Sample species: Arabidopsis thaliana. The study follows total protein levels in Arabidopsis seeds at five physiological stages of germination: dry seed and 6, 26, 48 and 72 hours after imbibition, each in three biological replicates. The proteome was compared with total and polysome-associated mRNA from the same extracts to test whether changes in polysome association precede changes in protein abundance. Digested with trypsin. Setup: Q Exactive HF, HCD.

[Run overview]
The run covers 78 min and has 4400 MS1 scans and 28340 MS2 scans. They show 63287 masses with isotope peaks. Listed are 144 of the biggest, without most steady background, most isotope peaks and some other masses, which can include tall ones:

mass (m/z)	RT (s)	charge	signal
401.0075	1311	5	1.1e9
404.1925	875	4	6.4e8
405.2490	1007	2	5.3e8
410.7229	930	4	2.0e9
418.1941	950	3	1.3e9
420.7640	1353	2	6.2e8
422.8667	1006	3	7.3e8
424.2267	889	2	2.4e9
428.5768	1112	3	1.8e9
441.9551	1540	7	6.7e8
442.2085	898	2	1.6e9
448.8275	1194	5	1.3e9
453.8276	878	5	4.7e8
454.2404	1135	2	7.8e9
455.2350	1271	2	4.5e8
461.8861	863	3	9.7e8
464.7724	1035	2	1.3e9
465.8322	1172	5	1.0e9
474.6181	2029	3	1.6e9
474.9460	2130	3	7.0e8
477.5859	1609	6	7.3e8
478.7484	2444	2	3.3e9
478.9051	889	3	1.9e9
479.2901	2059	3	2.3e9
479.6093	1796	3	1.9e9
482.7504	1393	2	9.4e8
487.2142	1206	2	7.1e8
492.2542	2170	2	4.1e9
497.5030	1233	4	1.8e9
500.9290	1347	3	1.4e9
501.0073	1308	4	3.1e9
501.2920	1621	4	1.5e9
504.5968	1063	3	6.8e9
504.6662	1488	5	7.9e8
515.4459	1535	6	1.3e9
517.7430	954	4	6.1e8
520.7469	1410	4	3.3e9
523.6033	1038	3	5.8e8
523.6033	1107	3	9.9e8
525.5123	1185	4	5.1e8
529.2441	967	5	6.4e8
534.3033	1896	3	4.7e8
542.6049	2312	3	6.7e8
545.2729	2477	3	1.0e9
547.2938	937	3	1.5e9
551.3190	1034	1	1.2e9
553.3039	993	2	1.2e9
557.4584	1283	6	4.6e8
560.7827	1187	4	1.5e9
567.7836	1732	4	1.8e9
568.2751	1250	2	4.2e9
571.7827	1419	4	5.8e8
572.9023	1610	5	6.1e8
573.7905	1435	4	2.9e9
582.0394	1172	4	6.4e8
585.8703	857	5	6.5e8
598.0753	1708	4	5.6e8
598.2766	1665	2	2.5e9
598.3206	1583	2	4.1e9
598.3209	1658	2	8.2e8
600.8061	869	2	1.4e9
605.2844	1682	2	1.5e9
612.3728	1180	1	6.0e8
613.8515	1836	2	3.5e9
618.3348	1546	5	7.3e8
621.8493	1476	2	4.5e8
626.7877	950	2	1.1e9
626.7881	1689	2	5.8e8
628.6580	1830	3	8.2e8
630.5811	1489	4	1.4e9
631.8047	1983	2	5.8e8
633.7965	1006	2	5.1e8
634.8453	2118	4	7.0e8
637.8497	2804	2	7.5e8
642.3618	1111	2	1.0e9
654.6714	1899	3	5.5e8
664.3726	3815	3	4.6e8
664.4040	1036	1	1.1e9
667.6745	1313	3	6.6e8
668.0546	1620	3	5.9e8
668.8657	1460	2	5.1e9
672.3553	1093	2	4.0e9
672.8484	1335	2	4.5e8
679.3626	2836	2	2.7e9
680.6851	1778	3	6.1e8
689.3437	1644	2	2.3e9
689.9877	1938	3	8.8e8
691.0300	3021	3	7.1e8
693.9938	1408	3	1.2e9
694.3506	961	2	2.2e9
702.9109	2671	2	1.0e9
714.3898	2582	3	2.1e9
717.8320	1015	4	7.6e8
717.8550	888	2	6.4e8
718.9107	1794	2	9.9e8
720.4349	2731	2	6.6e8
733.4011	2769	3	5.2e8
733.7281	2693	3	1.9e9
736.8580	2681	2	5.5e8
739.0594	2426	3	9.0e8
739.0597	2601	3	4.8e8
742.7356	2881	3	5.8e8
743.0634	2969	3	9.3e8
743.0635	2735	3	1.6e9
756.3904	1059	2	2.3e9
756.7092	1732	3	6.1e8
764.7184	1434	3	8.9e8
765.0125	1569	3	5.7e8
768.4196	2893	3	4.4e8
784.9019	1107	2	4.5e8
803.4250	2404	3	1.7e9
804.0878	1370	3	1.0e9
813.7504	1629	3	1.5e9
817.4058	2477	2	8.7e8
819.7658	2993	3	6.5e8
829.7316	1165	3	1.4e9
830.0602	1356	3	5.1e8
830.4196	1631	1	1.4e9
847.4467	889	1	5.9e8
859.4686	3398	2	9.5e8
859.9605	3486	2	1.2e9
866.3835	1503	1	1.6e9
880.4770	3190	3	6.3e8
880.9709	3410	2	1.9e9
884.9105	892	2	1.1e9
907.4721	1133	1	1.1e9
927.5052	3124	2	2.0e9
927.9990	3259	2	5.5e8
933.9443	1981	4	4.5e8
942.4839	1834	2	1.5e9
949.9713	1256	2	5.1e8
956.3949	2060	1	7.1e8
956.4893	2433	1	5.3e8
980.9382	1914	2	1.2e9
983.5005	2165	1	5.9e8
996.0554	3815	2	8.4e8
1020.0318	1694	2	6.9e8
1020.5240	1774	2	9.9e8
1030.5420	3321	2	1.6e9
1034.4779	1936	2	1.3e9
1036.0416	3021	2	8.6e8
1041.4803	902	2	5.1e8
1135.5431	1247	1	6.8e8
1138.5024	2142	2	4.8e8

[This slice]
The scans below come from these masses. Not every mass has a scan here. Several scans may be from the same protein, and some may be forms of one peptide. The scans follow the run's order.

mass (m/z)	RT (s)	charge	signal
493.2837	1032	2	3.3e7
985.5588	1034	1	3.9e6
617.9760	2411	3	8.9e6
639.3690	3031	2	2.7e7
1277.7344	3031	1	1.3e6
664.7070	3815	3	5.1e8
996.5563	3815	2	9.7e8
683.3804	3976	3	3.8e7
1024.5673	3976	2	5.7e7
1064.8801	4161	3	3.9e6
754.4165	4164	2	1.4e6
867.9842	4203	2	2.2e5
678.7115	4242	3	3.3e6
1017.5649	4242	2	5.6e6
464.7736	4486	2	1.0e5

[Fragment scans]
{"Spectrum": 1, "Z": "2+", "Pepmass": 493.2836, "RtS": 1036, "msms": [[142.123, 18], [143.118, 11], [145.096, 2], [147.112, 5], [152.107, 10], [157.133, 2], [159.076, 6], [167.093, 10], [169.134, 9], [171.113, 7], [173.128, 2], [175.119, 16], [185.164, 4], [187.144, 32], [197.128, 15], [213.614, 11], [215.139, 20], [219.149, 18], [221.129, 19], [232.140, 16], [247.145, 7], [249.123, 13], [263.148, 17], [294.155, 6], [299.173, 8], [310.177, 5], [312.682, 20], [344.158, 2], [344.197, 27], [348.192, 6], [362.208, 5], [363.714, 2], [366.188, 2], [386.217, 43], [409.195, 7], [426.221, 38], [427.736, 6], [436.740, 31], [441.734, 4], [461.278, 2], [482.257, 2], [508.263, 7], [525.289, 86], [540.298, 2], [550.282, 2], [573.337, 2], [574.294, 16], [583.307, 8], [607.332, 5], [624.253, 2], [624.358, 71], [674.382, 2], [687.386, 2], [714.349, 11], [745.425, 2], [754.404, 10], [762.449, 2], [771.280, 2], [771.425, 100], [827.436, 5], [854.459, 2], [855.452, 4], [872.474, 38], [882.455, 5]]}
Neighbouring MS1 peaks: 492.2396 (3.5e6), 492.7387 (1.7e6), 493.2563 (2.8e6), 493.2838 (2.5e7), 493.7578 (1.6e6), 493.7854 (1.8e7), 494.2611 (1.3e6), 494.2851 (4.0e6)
Best hit: LTFVVH[Carbamidomethyl]GR (90%)
Fragment ions: y1 = 175.119; y2 = 232.140; y3 = 426.221; y4 = 525.289; y4²⁺ = 263.148; y5 = 624.358; y5²⁺ = 312.682; y6 = 771.425; y6²⁺ = 386.217; y7 = 872.474; y7²⁺ = 436.740; b2 = 215.139; b3 = 362.208; b4 = 461.278; y3-NH3 = 409.195; y4-NH3 = 508.263; y5-NH3 = 607.332; y6-NH3 = 754.404; y7-H2O = 854.459; y7-NH3 = 855.452; y7-H2O²⁺ = 427.736; b2-H2O = 197.128; b3-H2O = 344.197; a2 = 187.144; FV-CO internal = 219.149; TF-CO internal = 221.129; FV internal = 247.145; TF internal = 249.123; VH[Carbamidomethyl] internal = 294.155; TFV internal = 348.192

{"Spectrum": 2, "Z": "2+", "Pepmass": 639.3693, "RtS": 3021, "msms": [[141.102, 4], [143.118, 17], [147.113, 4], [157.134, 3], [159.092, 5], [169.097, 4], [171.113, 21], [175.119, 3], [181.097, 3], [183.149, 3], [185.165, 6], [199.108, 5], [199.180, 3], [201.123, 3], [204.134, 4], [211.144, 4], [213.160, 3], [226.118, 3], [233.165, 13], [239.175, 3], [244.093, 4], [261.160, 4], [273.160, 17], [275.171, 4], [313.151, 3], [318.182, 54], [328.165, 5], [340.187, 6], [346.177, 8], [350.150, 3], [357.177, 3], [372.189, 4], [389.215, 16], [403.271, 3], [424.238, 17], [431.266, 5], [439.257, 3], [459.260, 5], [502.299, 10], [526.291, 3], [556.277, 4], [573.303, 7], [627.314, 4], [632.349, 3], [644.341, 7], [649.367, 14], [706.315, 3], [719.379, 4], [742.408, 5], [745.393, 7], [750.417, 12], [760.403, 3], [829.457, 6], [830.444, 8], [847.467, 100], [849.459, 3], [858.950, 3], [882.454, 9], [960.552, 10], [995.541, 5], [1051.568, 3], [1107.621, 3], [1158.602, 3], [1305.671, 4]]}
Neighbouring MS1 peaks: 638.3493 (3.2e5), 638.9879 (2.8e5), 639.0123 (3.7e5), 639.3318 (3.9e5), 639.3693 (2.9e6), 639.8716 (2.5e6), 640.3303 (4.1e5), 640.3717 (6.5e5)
Best hit: GLFLPTFLNAGK (99%)
Fragment ions: y1 = 147.113; y2 = 204.134; y3 = 275.171; y4 = 389.215; y5 = 502.299; y6 = 649.367; y7 = 750.417; y8 = 847.467; y8²⁺ = 424.238; y9 = 960.552; y10 = 1107.621; b2 = 171.113; b3 = 318.182; b4 = 431.266; y4-NH3 = 372.189; y8-H2O = 829.457; y8-NH3 = 830.444; a2 = 143.118; a4 = 403.271; PT-H2O internal = 181.097; LP-CO internal = 183.149; PT internal = 199.108; LP internal = 211.144; LF-CO internal = 233.165; LF internal = 261.160; PTF-H2O internal = 328.165; PTF internal = 346.177; FLPT internal = 459.260; PTFLN internal = 573.303; PTFLNA internal = 644.341

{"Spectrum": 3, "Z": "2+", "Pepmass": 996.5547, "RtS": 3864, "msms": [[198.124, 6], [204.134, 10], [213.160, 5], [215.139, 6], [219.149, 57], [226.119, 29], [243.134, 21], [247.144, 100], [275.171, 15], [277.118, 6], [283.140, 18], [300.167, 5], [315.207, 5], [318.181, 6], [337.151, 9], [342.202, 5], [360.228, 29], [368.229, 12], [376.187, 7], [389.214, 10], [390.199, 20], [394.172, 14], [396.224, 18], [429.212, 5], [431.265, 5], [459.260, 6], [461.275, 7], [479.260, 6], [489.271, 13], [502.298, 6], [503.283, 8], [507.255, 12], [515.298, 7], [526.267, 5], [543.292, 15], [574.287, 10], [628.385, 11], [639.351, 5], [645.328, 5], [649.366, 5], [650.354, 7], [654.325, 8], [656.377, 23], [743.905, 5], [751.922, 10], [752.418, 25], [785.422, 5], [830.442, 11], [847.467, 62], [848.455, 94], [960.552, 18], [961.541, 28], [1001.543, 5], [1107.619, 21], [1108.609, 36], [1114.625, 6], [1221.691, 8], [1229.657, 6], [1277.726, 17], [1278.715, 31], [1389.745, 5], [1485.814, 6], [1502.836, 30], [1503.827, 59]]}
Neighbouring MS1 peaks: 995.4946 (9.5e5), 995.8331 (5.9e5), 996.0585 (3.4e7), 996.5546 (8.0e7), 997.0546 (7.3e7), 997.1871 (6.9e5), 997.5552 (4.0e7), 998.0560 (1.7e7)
Best hit: FVIEPQGLFLPTFLN[Deamidated]AGK (95%)
Fragment ions: y2 = 204.134; y3 = 275.171; y4 = 390.199; y5 = 503.283; y6 = 650.354; y8 = 848.455; y9 = 961.541; y10 = 1108.609; y11 = 1221.691; y12 = 1278.715; y14 = 1503.827; y14²⁺ = 752.418; b2 = 247.144; b3 = 360.228; b4 = 489.271; y8-H2O = 830.442; y13-NH3 = 1389.745; y14-H2O = 1485.814; y14-NH3²⁺ = 743.905; a2 = 219.149; a4 = 461.275; PQ-CO internal = 198.124; VI internal = 213.160; IE-CO internal = 215.139; PQ internal = 226.119; IE internal = 243.134; PQG internal = 283.140; GLF internal = 318.181; VIE internal = 342.202; FLN[Deamidated] internal = 376.187; PQGL internal = 396.224; GLFL internal = 431.265; FLPT internal = 459.260; PQGLF internal = 543.292; PTFLN[Deamidated] internal = 574.287; PTFLN[Deamidated]A internal = 645.328; PQGLFL internal = 656.377

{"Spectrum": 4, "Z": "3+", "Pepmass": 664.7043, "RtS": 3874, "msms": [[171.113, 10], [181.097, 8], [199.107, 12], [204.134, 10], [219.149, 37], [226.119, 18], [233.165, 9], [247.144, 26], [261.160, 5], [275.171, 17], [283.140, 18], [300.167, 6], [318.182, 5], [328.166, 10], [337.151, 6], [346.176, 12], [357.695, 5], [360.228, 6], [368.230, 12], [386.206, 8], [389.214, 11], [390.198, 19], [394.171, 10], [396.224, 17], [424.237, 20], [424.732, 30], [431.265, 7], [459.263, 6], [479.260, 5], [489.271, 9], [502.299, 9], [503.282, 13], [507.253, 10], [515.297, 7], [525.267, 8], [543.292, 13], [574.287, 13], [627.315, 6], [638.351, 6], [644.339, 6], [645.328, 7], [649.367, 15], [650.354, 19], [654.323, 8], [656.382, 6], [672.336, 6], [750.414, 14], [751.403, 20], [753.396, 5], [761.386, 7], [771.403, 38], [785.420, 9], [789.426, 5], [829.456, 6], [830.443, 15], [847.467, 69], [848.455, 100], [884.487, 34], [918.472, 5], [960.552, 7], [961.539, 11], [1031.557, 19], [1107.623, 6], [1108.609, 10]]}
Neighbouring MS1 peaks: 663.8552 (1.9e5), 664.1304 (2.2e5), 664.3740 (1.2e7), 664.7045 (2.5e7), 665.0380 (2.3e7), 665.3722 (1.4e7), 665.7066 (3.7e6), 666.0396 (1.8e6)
Best hit: FVIEPQGLFLPTFLNAGK selected as M+1 (85%) or none of these (15%)
Fragment ions: y2 = 204.134; y3 = 275.171; y4 = 389.214; y5 = 502.299; y6 = 649.367; y7 = 750.414; y8 = 847.467; y8²⁺ = 424.237; y9 = 960.552; y10 = 1107.623; b2 = 247.144; b3 = 360.228; b4 = 489.271; b7 = 771.403; b8 = 884.487; b9 = 1031.557; y8-H2O = 829.456; y8-NH3 = 830.443; b7-H2O = 753.396; a2 = 219.149; GL internal = 171.113; PT-H2O internal = 181.097; PT internal = 199.107; PQ internal = 226.119; LF-CO internal = 233.165; LF internal = 261.160; PQG internal = 283.140; GLF internal = 318.182; PTF-H2O internal = 328.166; PTF internal = 346.176; PQGL internal = 396.224; GLFL internal = 431.265; FLPT internal = 459.263; PQGLF internal = 543.292; PTFLNA internal = 644.339

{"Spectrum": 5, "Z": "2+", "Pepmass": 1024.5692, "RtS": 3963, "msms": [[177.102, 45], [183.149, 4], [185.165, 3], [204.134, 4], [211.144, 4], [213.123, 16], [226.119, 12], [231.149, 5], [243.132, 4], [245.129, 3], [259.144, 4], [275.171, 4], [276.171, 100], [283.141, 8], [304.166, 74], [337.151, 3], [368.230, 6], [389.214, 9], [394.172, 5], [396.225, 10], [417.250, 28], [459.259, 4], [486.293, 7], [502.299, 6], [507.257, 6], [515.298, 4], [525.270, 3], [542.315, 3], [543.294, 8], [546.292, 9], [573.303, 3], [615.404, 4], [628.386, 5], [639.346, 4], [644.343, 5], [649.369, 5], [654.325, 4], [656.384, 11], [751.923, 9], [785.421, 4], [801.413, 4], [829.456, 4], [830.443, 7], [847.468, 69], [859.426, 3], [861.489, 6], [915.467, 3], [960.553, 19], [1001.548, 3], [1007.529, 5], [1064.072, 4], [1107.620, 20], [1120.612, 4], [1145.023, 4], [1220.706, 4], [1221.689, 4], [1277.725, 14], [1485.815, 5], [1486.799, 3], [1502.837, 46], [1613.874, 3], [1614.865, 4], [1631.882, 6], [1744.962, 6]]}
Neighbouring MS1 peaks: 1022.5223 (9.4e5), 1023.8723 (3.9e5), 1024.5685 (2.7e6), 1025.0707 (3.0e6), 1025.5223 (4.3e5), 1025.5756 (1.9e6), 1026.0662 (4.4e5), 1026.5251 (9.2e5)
Compared with scan 3, this peptide measures about 56.03 Da heavier. The peaks in common include that scan's y2 and y3. Moved by the same mass: that scan's y11 to 1277.725 (y12 here).
Best hit: [Carbamidomethyl]-FVIEPQGLFLPTFLNAGK (75%) or none of these (25%)
Fragment ions: y2 = 204.134; y3 = 275.171; y4 = 389.214; y5 = 502.299; y6 = 649.369; y8 = 847.468; y9 = 960.553; y10 = 1107.620; y11 = 1220.706; y12 = 1277.725; y14 = 1502.837; y14²⁺ = 751.923; y15 = 1631.882; y16 = 1744.962; b2 = 304.166; b3 = 417.250; b4 = 546.292; y8-H2O = 829.456; y8-NH3 = 830.443; y14-NH3 = 1485.815; y15-H2O = 1613.874; y15-NH3 = 1614.865; a1 = 177.102; a2 = 276.171; LP-CO internal = 183.149; LP internal = 211.144; PQ internal = 226.119; IE internal = 243.132; PQG internal = 283.141; PQGL internal = 396.225; FLPT internal = 459.259; PQGLF internal = 543.294; PTFLN internal = 573.303; PTFLNA internal = 644.343

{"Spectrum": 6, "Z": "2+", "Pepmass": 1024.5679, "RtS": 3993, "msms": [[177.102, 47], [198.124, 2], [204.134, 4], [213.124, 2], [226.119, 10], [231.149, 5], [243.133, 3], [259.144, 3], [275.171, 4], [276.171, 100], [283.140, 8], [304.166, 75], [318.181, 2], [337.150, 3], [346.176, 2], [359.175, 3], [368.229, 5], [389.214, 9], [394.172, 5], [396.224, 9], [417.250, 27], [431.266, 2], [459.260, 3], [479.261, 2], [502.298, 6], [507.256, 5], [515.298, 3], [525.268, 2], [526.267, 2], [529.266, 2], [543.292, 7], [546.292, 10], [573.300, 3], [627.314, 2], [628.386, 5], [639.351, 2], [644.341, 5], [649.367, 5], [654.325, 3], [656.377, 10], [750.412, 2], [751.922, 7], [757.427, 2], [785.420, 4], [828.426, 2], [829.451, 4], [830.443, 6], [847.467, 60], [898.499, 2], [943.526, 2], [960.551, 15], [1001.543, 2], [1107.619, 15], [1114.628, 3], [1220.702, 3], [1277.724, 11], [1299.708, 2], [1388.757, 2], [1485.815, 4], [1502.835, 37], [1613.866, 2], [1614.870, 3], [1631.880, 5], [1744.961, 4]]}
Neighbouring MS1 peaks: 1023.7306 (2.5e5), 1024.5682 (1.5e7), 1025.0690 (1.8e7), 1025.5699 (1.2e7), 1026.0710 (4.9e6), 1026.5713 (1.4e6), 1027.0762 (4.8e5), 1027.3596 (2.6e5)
Compared with scan 3, this peptide measures about 56.03 Da heavier. The peaks in common include that scan's y2 and y3. Moved by the same mass: that scan's y11 to 1277.724 (y12 here).
Best hit: [Carbamidomethyl]-FVIEPQGLFLPTFLNAGK (70%) or none of these (30%)
Fragment ions: y2 = 204.134; y3 = 275.171; y4 = 389.214; y5 = 502.298; y6 = 649.367; y7 = 750.412; y8 = 847.467; y9 = 960.551; y10 = 1107.619; y11 = 1220.702; y12 = 1277.724; y14 = 1502.835; y14²⁺ = 751.922; y15 = 1631.880; y16 = 1744.961; b2 = 304.166; b3 = 417.250; b4 = 546.292; b7 = 828.426; y8-H2O = 829.451; y8-NH3 = 830.443; y9-NH3 = 943.526; y13-NH3 = 1388.757; y14-NH3 = 1485.815; y15-H2O = 1613.866; a1 = 177.102; a2 = 276.171; PQ-CO internal = 198.124; PQ internal = 226.119; IE internal = 243.133; PQG internal = 283.140; GLF internal = 318.181; PTF internal = 346.176; PQGL internal = 396.224; GLFL internal = 431.266; FLPT internal = 459.260; PQGLF internal = 543.292; PTFLN internal = 573.300; PTFLNA internal = 644.341; PQGLFL internal = 656.377; y15-H2O+i = 1614.870

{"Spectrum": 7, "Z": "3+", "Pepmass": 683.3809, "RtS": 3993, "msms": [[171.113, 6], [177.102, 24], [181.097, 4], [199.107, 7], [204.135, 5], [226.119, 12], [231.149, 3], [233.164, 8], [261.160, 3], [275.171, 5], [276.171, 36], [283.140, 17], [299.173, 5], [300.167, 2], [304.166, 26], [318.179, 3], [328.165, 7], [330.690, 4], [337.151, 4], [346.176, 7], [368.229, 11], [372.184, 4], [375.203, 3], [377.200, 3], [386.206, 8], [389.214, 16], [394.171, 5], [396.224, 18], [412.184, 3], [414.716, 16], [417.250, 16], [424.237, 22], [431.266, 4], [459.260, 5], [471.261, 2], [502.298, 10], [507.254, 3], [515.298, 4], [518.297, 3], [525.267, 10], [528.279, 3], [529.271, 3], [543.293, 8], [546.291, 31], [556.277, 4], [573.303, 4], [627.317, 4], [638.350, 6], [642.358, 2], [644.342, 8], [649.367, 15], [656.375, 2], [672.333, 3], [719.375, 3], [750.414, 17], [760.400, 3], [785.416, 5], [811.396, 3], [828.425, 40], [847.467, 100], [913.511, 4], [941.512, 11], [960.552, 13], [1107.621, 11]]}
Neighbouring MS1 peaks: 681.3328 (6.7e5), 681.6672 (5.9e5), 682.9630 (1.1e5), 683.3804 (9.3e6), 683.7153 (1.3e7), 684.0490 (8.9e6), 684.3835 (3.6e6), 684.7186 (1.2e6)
Against scan 2, the neutral mass is about 770.40 Da heavier. The peaks in common include that scan's y4, y5, y6, y7, y8, y8²⁺, y9 and y10. Shifted by that mass: scan 2's b2 to 941.512 (b8 here).
Best hit: [Carbamidomethyl]-FVIEPQGLFLPTFLNAGK (70%) or none of these (30%)
Fragment ions: y2 = 204.135; y3 = 275.171; y4 = 389.214; y5 = 502.298; y6 = 649.367; y7 = 750.414; y8 = 847.467; y8²⁺ = 424.237; y9 = 960.552; y10 = 1107.621; b2 = 304.166; b3 = 417.250; b4 = 546.291; b7 = 828.425; b8 = 941.512; y4-NH3 = 372.184; y17-H2O²⁺ = 913.511; b4-H2O = 528.279; b7-NH3 = 811.396; a1 = 177.102; a2 = 276.171; a4 = 518.297; GL internal = 171.113; PT-H2O internal = 181.097; PT internal = 199.107; PQ internal = 226.119; LF-CO internal = 233.164; LF internal = 261.160; PQG internal = 283.140; QGL internal = 299.173; GLF internal = 318.179; PTF-H2O internal = 328.165; PTF internal = 346.176; FLN internal = 375.203; PQGL internal = 396.224; EPQG internal = 412.184; GLFL internal = 431.266; FLPT internal = 459.260; PQGLF internal = 543.293; PTFLN internal = 573.303; PTFLNA internal = 644.342; PQGLFL internal = 656.375

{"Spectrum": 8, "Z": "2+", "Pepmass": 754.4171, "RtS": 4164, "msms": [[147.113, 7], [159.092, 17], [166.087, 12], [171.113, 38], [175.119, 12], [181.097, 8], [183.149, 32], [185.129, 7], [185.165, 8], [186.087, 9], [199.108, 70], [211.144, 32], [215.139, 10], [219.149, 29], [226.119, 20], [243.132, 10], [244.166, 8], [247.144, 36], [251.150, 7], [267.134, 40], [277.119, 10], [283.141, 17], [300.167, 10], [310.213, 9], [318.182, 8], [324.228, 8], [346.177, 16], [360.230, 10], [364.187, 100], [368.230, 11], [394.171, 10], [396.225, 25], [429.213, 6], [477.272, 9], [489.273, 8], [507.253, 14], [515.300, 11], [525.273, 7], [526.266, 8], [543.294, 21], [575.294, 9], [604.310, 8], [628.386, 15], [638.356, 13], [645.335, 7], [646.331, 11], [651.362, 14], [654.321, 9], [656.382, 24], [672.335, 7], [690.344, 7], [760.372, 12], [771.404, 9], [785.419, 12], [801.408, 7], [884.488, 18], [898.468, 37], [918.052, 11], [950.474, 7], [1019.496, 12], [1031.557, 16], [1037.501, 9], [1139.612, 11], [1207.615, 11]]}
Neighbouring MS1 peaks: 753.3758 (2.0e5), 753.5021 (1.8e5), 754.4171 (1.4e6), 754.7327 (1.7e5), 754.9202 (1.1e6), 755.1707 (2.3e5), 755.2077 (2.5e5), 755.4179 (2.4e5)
Against scan 3, the neutral mass is about 484.28 Da lighter. The peaks in common include scan 3's b2, b3 and b4. Shifted by that mass: scan 3's y8 to 364.187 (y3 here), y9 to 477.272 (y4 here).
Best hit: FVIEPQGLFLPTF (99%)
Fragment ions: y1 = 166.087; y2 = 267.134; y3 = 364.187; y4 = 477.272; b2 = 247.144; b3 = 360.230; b4 = 489.273; b7 = 771.404; b8 = 884.488; b9 = 1031.557; y3-H2O = 346.177; a2 = 219.149; PQG internal = 283.141; GLF internal = 318.182; PQGL internal = 396.225; PQGLF internal = 543.294; PQGLFL internal = 656.382

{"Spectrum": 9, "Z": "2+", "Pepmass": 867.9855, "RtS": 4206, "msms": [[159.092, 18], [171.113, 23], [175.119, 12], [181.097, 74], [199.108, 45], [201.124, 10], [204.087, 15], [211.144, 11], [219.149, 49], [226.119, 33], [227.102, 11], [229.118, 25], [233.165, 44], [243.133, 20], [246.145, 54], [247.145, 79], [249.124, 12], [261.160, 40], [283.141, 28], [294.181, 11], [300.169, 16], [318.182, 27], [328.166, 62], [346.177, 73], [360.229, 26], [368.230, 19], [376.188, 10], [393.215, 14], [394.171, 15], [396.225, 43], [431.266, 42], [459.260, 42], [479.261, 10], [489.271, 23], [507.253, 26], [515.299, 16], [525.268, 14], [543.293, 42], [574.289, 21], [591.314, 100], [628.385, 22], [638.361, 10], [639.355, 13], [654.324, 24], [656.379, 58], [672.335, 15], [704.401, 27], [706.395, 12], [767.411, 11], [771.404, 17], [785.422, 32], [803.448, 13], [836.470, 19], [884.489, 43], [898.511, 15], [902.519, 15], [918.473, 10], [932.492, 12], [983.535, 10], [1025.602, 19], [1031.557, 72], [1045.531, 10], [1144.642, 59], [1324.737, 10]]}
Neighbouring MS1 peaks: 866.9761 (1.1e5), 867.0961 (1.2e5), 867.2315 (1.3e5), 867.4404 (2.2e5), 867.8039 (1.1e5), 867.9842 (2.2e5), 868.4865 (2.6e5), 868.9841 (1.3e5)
Relative to scan 8, the neutral mass is about 227.14 Da heavier. Recurring here: that scan's b2, b3, b4, b7, b8 and b9. Moved by the same mass: that scan's y1 to 393.215 (y3 here), y3 to 591.314 (y5 here), y4 to 704.401 (y6 here).
Best hit: FVIEPQGLFLPTFLN (99%)
Fragment ions: y2 = 246.145; y3 = 393.215; y5 = 591.314; y6 = 704.401; b2 = 247.145; b3 = 360.229; b4 = 489.271; b7 = 771.404; b8 = 884.489; b9 = 1031.557; b10 = 1144.642; y2-NH3 = 229.118; y3-NH3 = 376.188; y5-NH3 = 574.289; b12-H2O = 1324.737; a2 = 219.149; PQG internal = 283.141; GLF internal = 318.182; PTF-H2O internal = 328.166; PTF internal = 346.177; PQGL internal = 396.225; GLFL internal = 431.266; FLPT internal = 459.260; PQGLF internal = 543.293; PQGLFL internal = 656.379

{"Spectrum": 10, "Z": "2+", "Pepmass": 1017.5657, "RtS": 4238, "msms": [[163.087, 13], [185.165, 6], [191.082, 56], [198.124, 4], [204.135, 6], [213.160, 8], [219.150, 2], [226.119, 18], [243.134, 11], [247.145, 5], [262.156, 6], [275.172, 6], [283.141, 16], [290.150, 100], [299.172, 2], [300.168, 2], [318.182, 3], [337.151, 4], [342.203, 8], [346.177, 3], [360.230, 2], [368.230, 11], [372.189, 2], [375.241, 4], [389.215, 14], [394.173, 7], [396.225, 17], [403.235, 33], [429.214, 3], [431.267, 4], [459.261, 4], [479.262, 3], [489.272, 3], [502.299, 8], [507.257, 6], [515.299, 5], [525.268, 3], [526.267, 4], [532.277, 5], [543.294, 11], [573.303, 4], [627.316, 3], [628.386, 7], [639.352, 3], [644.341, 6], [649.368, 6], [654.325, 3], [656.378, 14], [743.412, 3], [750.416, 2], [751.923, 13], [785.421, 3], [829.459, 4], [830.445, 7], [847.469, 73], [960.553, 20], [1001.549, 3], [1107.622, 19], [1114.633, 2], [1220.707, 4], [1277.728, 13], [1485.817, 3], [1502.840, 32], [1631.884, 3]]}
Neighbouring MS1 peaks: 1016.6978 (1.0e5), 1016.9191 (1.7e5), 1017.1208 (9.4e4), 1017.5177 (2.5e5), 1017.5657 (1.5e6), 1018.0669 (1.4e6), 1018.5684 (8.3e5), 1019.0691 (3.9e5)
Compared with scan 2, this peptide measures about 756.39 Da heavier. Recurring here: scan 2's y3, y4, y5, y6, y7, y8, y9 and y10.
Best hit: [Carbamyl]-FVIEPQGLFLPTFLNAGK (90%)
Fragment ions: y2 = 204.135; y3 = 275.172; y4 = 389.215; y5 = 502.299; y6 = 649.368; y7 = 750.416; y8 = 847.469; y9 = 960.553; y10 = 1107.622; y11 = 1220.707; y12 = 1277.728; y14 = 1502.840; y14²⁺ = 751.923; y15 = 1631.884; b1 = 191.082; b2 = 290.150; b3 = 403.235; b4 = 532.277; y4-NH3 = 372.189; y8-H2O = 829.459; y8-NH3 = 830.445; y14-NH3 = 1485.817; y14-NH3²⁺ = 743.412; a1 = 163.087; a2 = 262.156; a3 = 375.241; VI-CO internal = 185.165; PQ-CO internal = 198.124; VI internal = 213.160; PQ internal = 226.119; IE internal = 243.134; PQG internal = 283.141; QGL internal = 299.172; GLF internal = 318.182; VIE internal = 342.203; PTF internal = 346.177; PQGL internal = 396.225; GLFL internal = 431.267; FLPT internal = 459.261; PQGLF internal = 543.294; PTFLN internal = 573.303; PTFLNA internal = 644.341; PQGLFL internal = 656.378

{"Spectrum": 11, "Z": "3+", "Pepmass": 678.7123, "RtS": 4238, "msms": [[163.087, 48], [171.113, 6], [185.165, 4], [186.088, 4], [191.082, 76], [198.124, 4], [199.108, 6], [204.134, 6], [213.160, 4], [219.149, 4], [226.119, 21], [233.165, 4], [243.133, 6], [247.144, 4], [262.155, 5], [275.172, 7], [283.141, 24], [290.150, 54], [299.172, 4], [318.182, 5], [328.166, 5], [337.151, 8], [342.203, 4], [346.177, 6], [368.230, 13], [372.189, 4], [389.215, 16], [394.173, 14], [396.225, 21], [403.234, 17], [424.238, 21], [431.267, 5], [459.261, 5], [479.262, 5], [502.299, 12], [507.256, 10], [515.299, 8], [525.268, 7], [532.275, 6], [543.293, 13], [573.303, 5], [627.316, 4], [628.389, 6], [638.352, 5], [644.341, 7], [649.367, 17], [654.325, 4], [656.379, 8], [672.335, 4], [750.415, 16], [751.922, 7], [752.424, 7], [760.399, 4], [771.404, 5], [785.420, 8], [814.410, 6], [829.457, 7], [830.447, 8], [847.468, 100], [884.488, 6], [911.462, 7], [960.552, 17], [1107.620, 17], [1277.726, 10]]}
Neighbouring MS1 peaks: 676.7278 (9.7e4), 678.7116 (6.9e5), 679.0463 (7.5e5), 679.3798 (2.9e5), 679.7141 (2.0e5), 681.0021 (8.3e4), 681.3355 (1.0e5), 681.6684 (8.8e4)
The same neutral mass as scan 10, in a different charge state and at about the same time. Shared peaks include scan 10's y5, y6, y7, y8, y9, y10, y12 and y14²⁺.
Best hit: [Carbamyl]-FVIEPQGLFLPTFLNAGK (90%)
Fragment ions: y2 = 204.134; y3 = 275.172; y4 = 389.215; y5 = 502.299; y6 = 649.367; y7 = 750.415; y8 = 847.468; y8²⁺ = 424.238; y9 = 960.552; y10 = 1107.620; y12 = 1277.726; y14²⁺ = 751.922; b1 = 191.082; b2 = 290.150; b3 = 403.234; b4 = 532.275; b7 = 814.410; y4-NH3 = 372.189; y8-H2O = 829.457; y8-NH3 = 830.447; a1 = 163.087; a2 = 262.155; GL internal = 171.113; VI-CO internal = 185.165; QG internal = 186.088; PQ-CO internal = 198.124; PT internal = 199.108; VI internal = 213.160; PQ internal = 226.119; IE internal = 243.133; PQG internal = 283.141; QGL internal = 299.172; GLF internal = 318.182; PTF-H2O internal = 328.166; VIE internal = 342.203; PTF internal = 346.177; PQGL internal = 396.225; GLFL internal = 431.267; FLPT internal = 459.261; PQGLF internal = 543.293; PTFLN internal = 573.303; PTFLNA internal = 644.341; PQGLFL internal = 656.379; y14²⁺+i = 752.424

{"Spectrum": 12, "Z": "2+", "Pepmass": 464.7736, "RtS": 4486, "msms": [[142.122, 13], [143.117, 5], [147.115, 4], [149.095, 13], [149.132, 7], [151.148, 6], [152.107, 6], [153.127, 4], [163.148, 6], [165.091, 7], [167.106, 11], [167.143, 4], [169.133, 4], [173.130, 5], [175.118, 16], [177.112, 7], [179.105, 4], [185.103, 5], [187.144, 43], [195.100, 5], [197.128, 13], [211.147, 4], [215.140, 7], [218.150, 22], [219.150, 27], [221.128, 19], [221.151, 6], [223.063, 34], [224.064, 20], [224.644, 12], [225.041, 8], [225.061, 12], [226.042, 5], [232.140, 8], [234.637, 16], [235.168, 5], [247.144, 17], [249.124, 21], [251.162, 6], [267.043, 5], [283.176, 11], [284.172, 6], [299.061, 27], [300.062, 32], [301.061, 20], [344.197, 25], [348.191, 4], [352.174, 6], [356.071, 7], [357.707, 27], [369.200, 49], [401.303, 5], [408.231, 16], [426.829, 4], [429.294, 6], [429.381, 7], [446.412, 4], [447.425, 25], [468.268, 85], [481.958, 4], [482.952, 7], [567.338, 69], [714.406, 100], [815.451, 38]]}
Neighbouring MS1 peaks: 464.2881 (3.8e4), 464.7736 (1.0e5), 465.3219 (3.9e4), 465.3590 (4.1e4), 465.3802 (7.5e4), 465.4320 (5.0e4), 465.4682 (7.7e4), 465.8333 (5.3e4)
Compared with scan 1, this peptide measures about 57.02 Da lighter. Recurring here: scan 1's b2, y1 and y2. Shifted by that mass, divided by the ion's charge: scan 1's y3 to 369.200, y4 to 468.268, y4²⁺ to 234.637, y5 to 567.338, y5²⁺ to 284.172.
Best hit: LTFVVHGR (99%)
Fragment ions: y1 = 175.118; y2 = 232.140; y3 = 369.200; y4 = 468.268; y4²⁺ = 234.637; y5 = 567.338; y5²⁺ = 284.172; y6 = 714.406; y6²⁺ = 357.707; y7 = 815.451; y7²⁺ = 408.231; b2 = 215.140; y3-NH3 = 352.174; b2-H2O = 197.128; b3-H2O = 344.197; a2 = 187.144; FV-CO internal = 219.150; TF-CO internal = 221.128; FV internal = 247.144; TF internal = 249.124; TFV internal = 348.191

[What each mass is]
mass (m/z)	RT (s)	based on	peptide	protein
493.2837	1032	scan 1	LTFVVH[Carbamidomethyl]GR	CRB
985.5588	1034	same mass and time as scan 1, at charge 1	LTFVVH[Carbamidomethyl]GR	CRB
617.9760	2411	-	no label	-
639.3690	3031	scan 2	GLFLPTFLNAGK	CRB
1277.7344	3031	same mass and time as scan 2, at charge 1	GLFLPTFLNAGK	CRB
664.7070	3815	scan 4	FVIEPQGLFLPTFLNAGK selected as M+1	CRB
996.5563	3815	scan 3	FVIEPQGLFLPTFLN[Deamidated]AGK	CRB
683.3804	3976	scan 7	[Carbamidomethyl]-FVIEPQGLFLPTFLNAGK (uncertain)	CRB, if the peptide is right
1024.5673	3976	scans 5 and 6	[Carbamidomethyl]-FVIEPQGLFLPTFLNAGK (uncertain)	CRB, if the peptide is right
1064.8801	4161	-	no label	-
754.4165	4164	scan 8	FVIEPQGLFLPTF	CRB
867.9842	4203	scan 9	FVIEPQGLFLPTFLN	CRB
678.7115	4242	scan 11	[Carbamyl]-FVIEPQGLFLPTFLNAGK	CRB
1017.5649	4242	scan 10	[Carbamyl]-FVIEPQGLFLPTFLNAGK	CRB
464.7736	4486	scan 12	LTFVVHGR	CRB

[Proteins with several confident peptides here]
- Scans 1, 2, 3, 4, 8, 9, 10, 11 and 12: 5 peptides of 12S seed storage protein CRB (CRB, P15456). These scans cover residues 71-96 of its 455 residues. Scans 5, 6 and 7 may belong here too.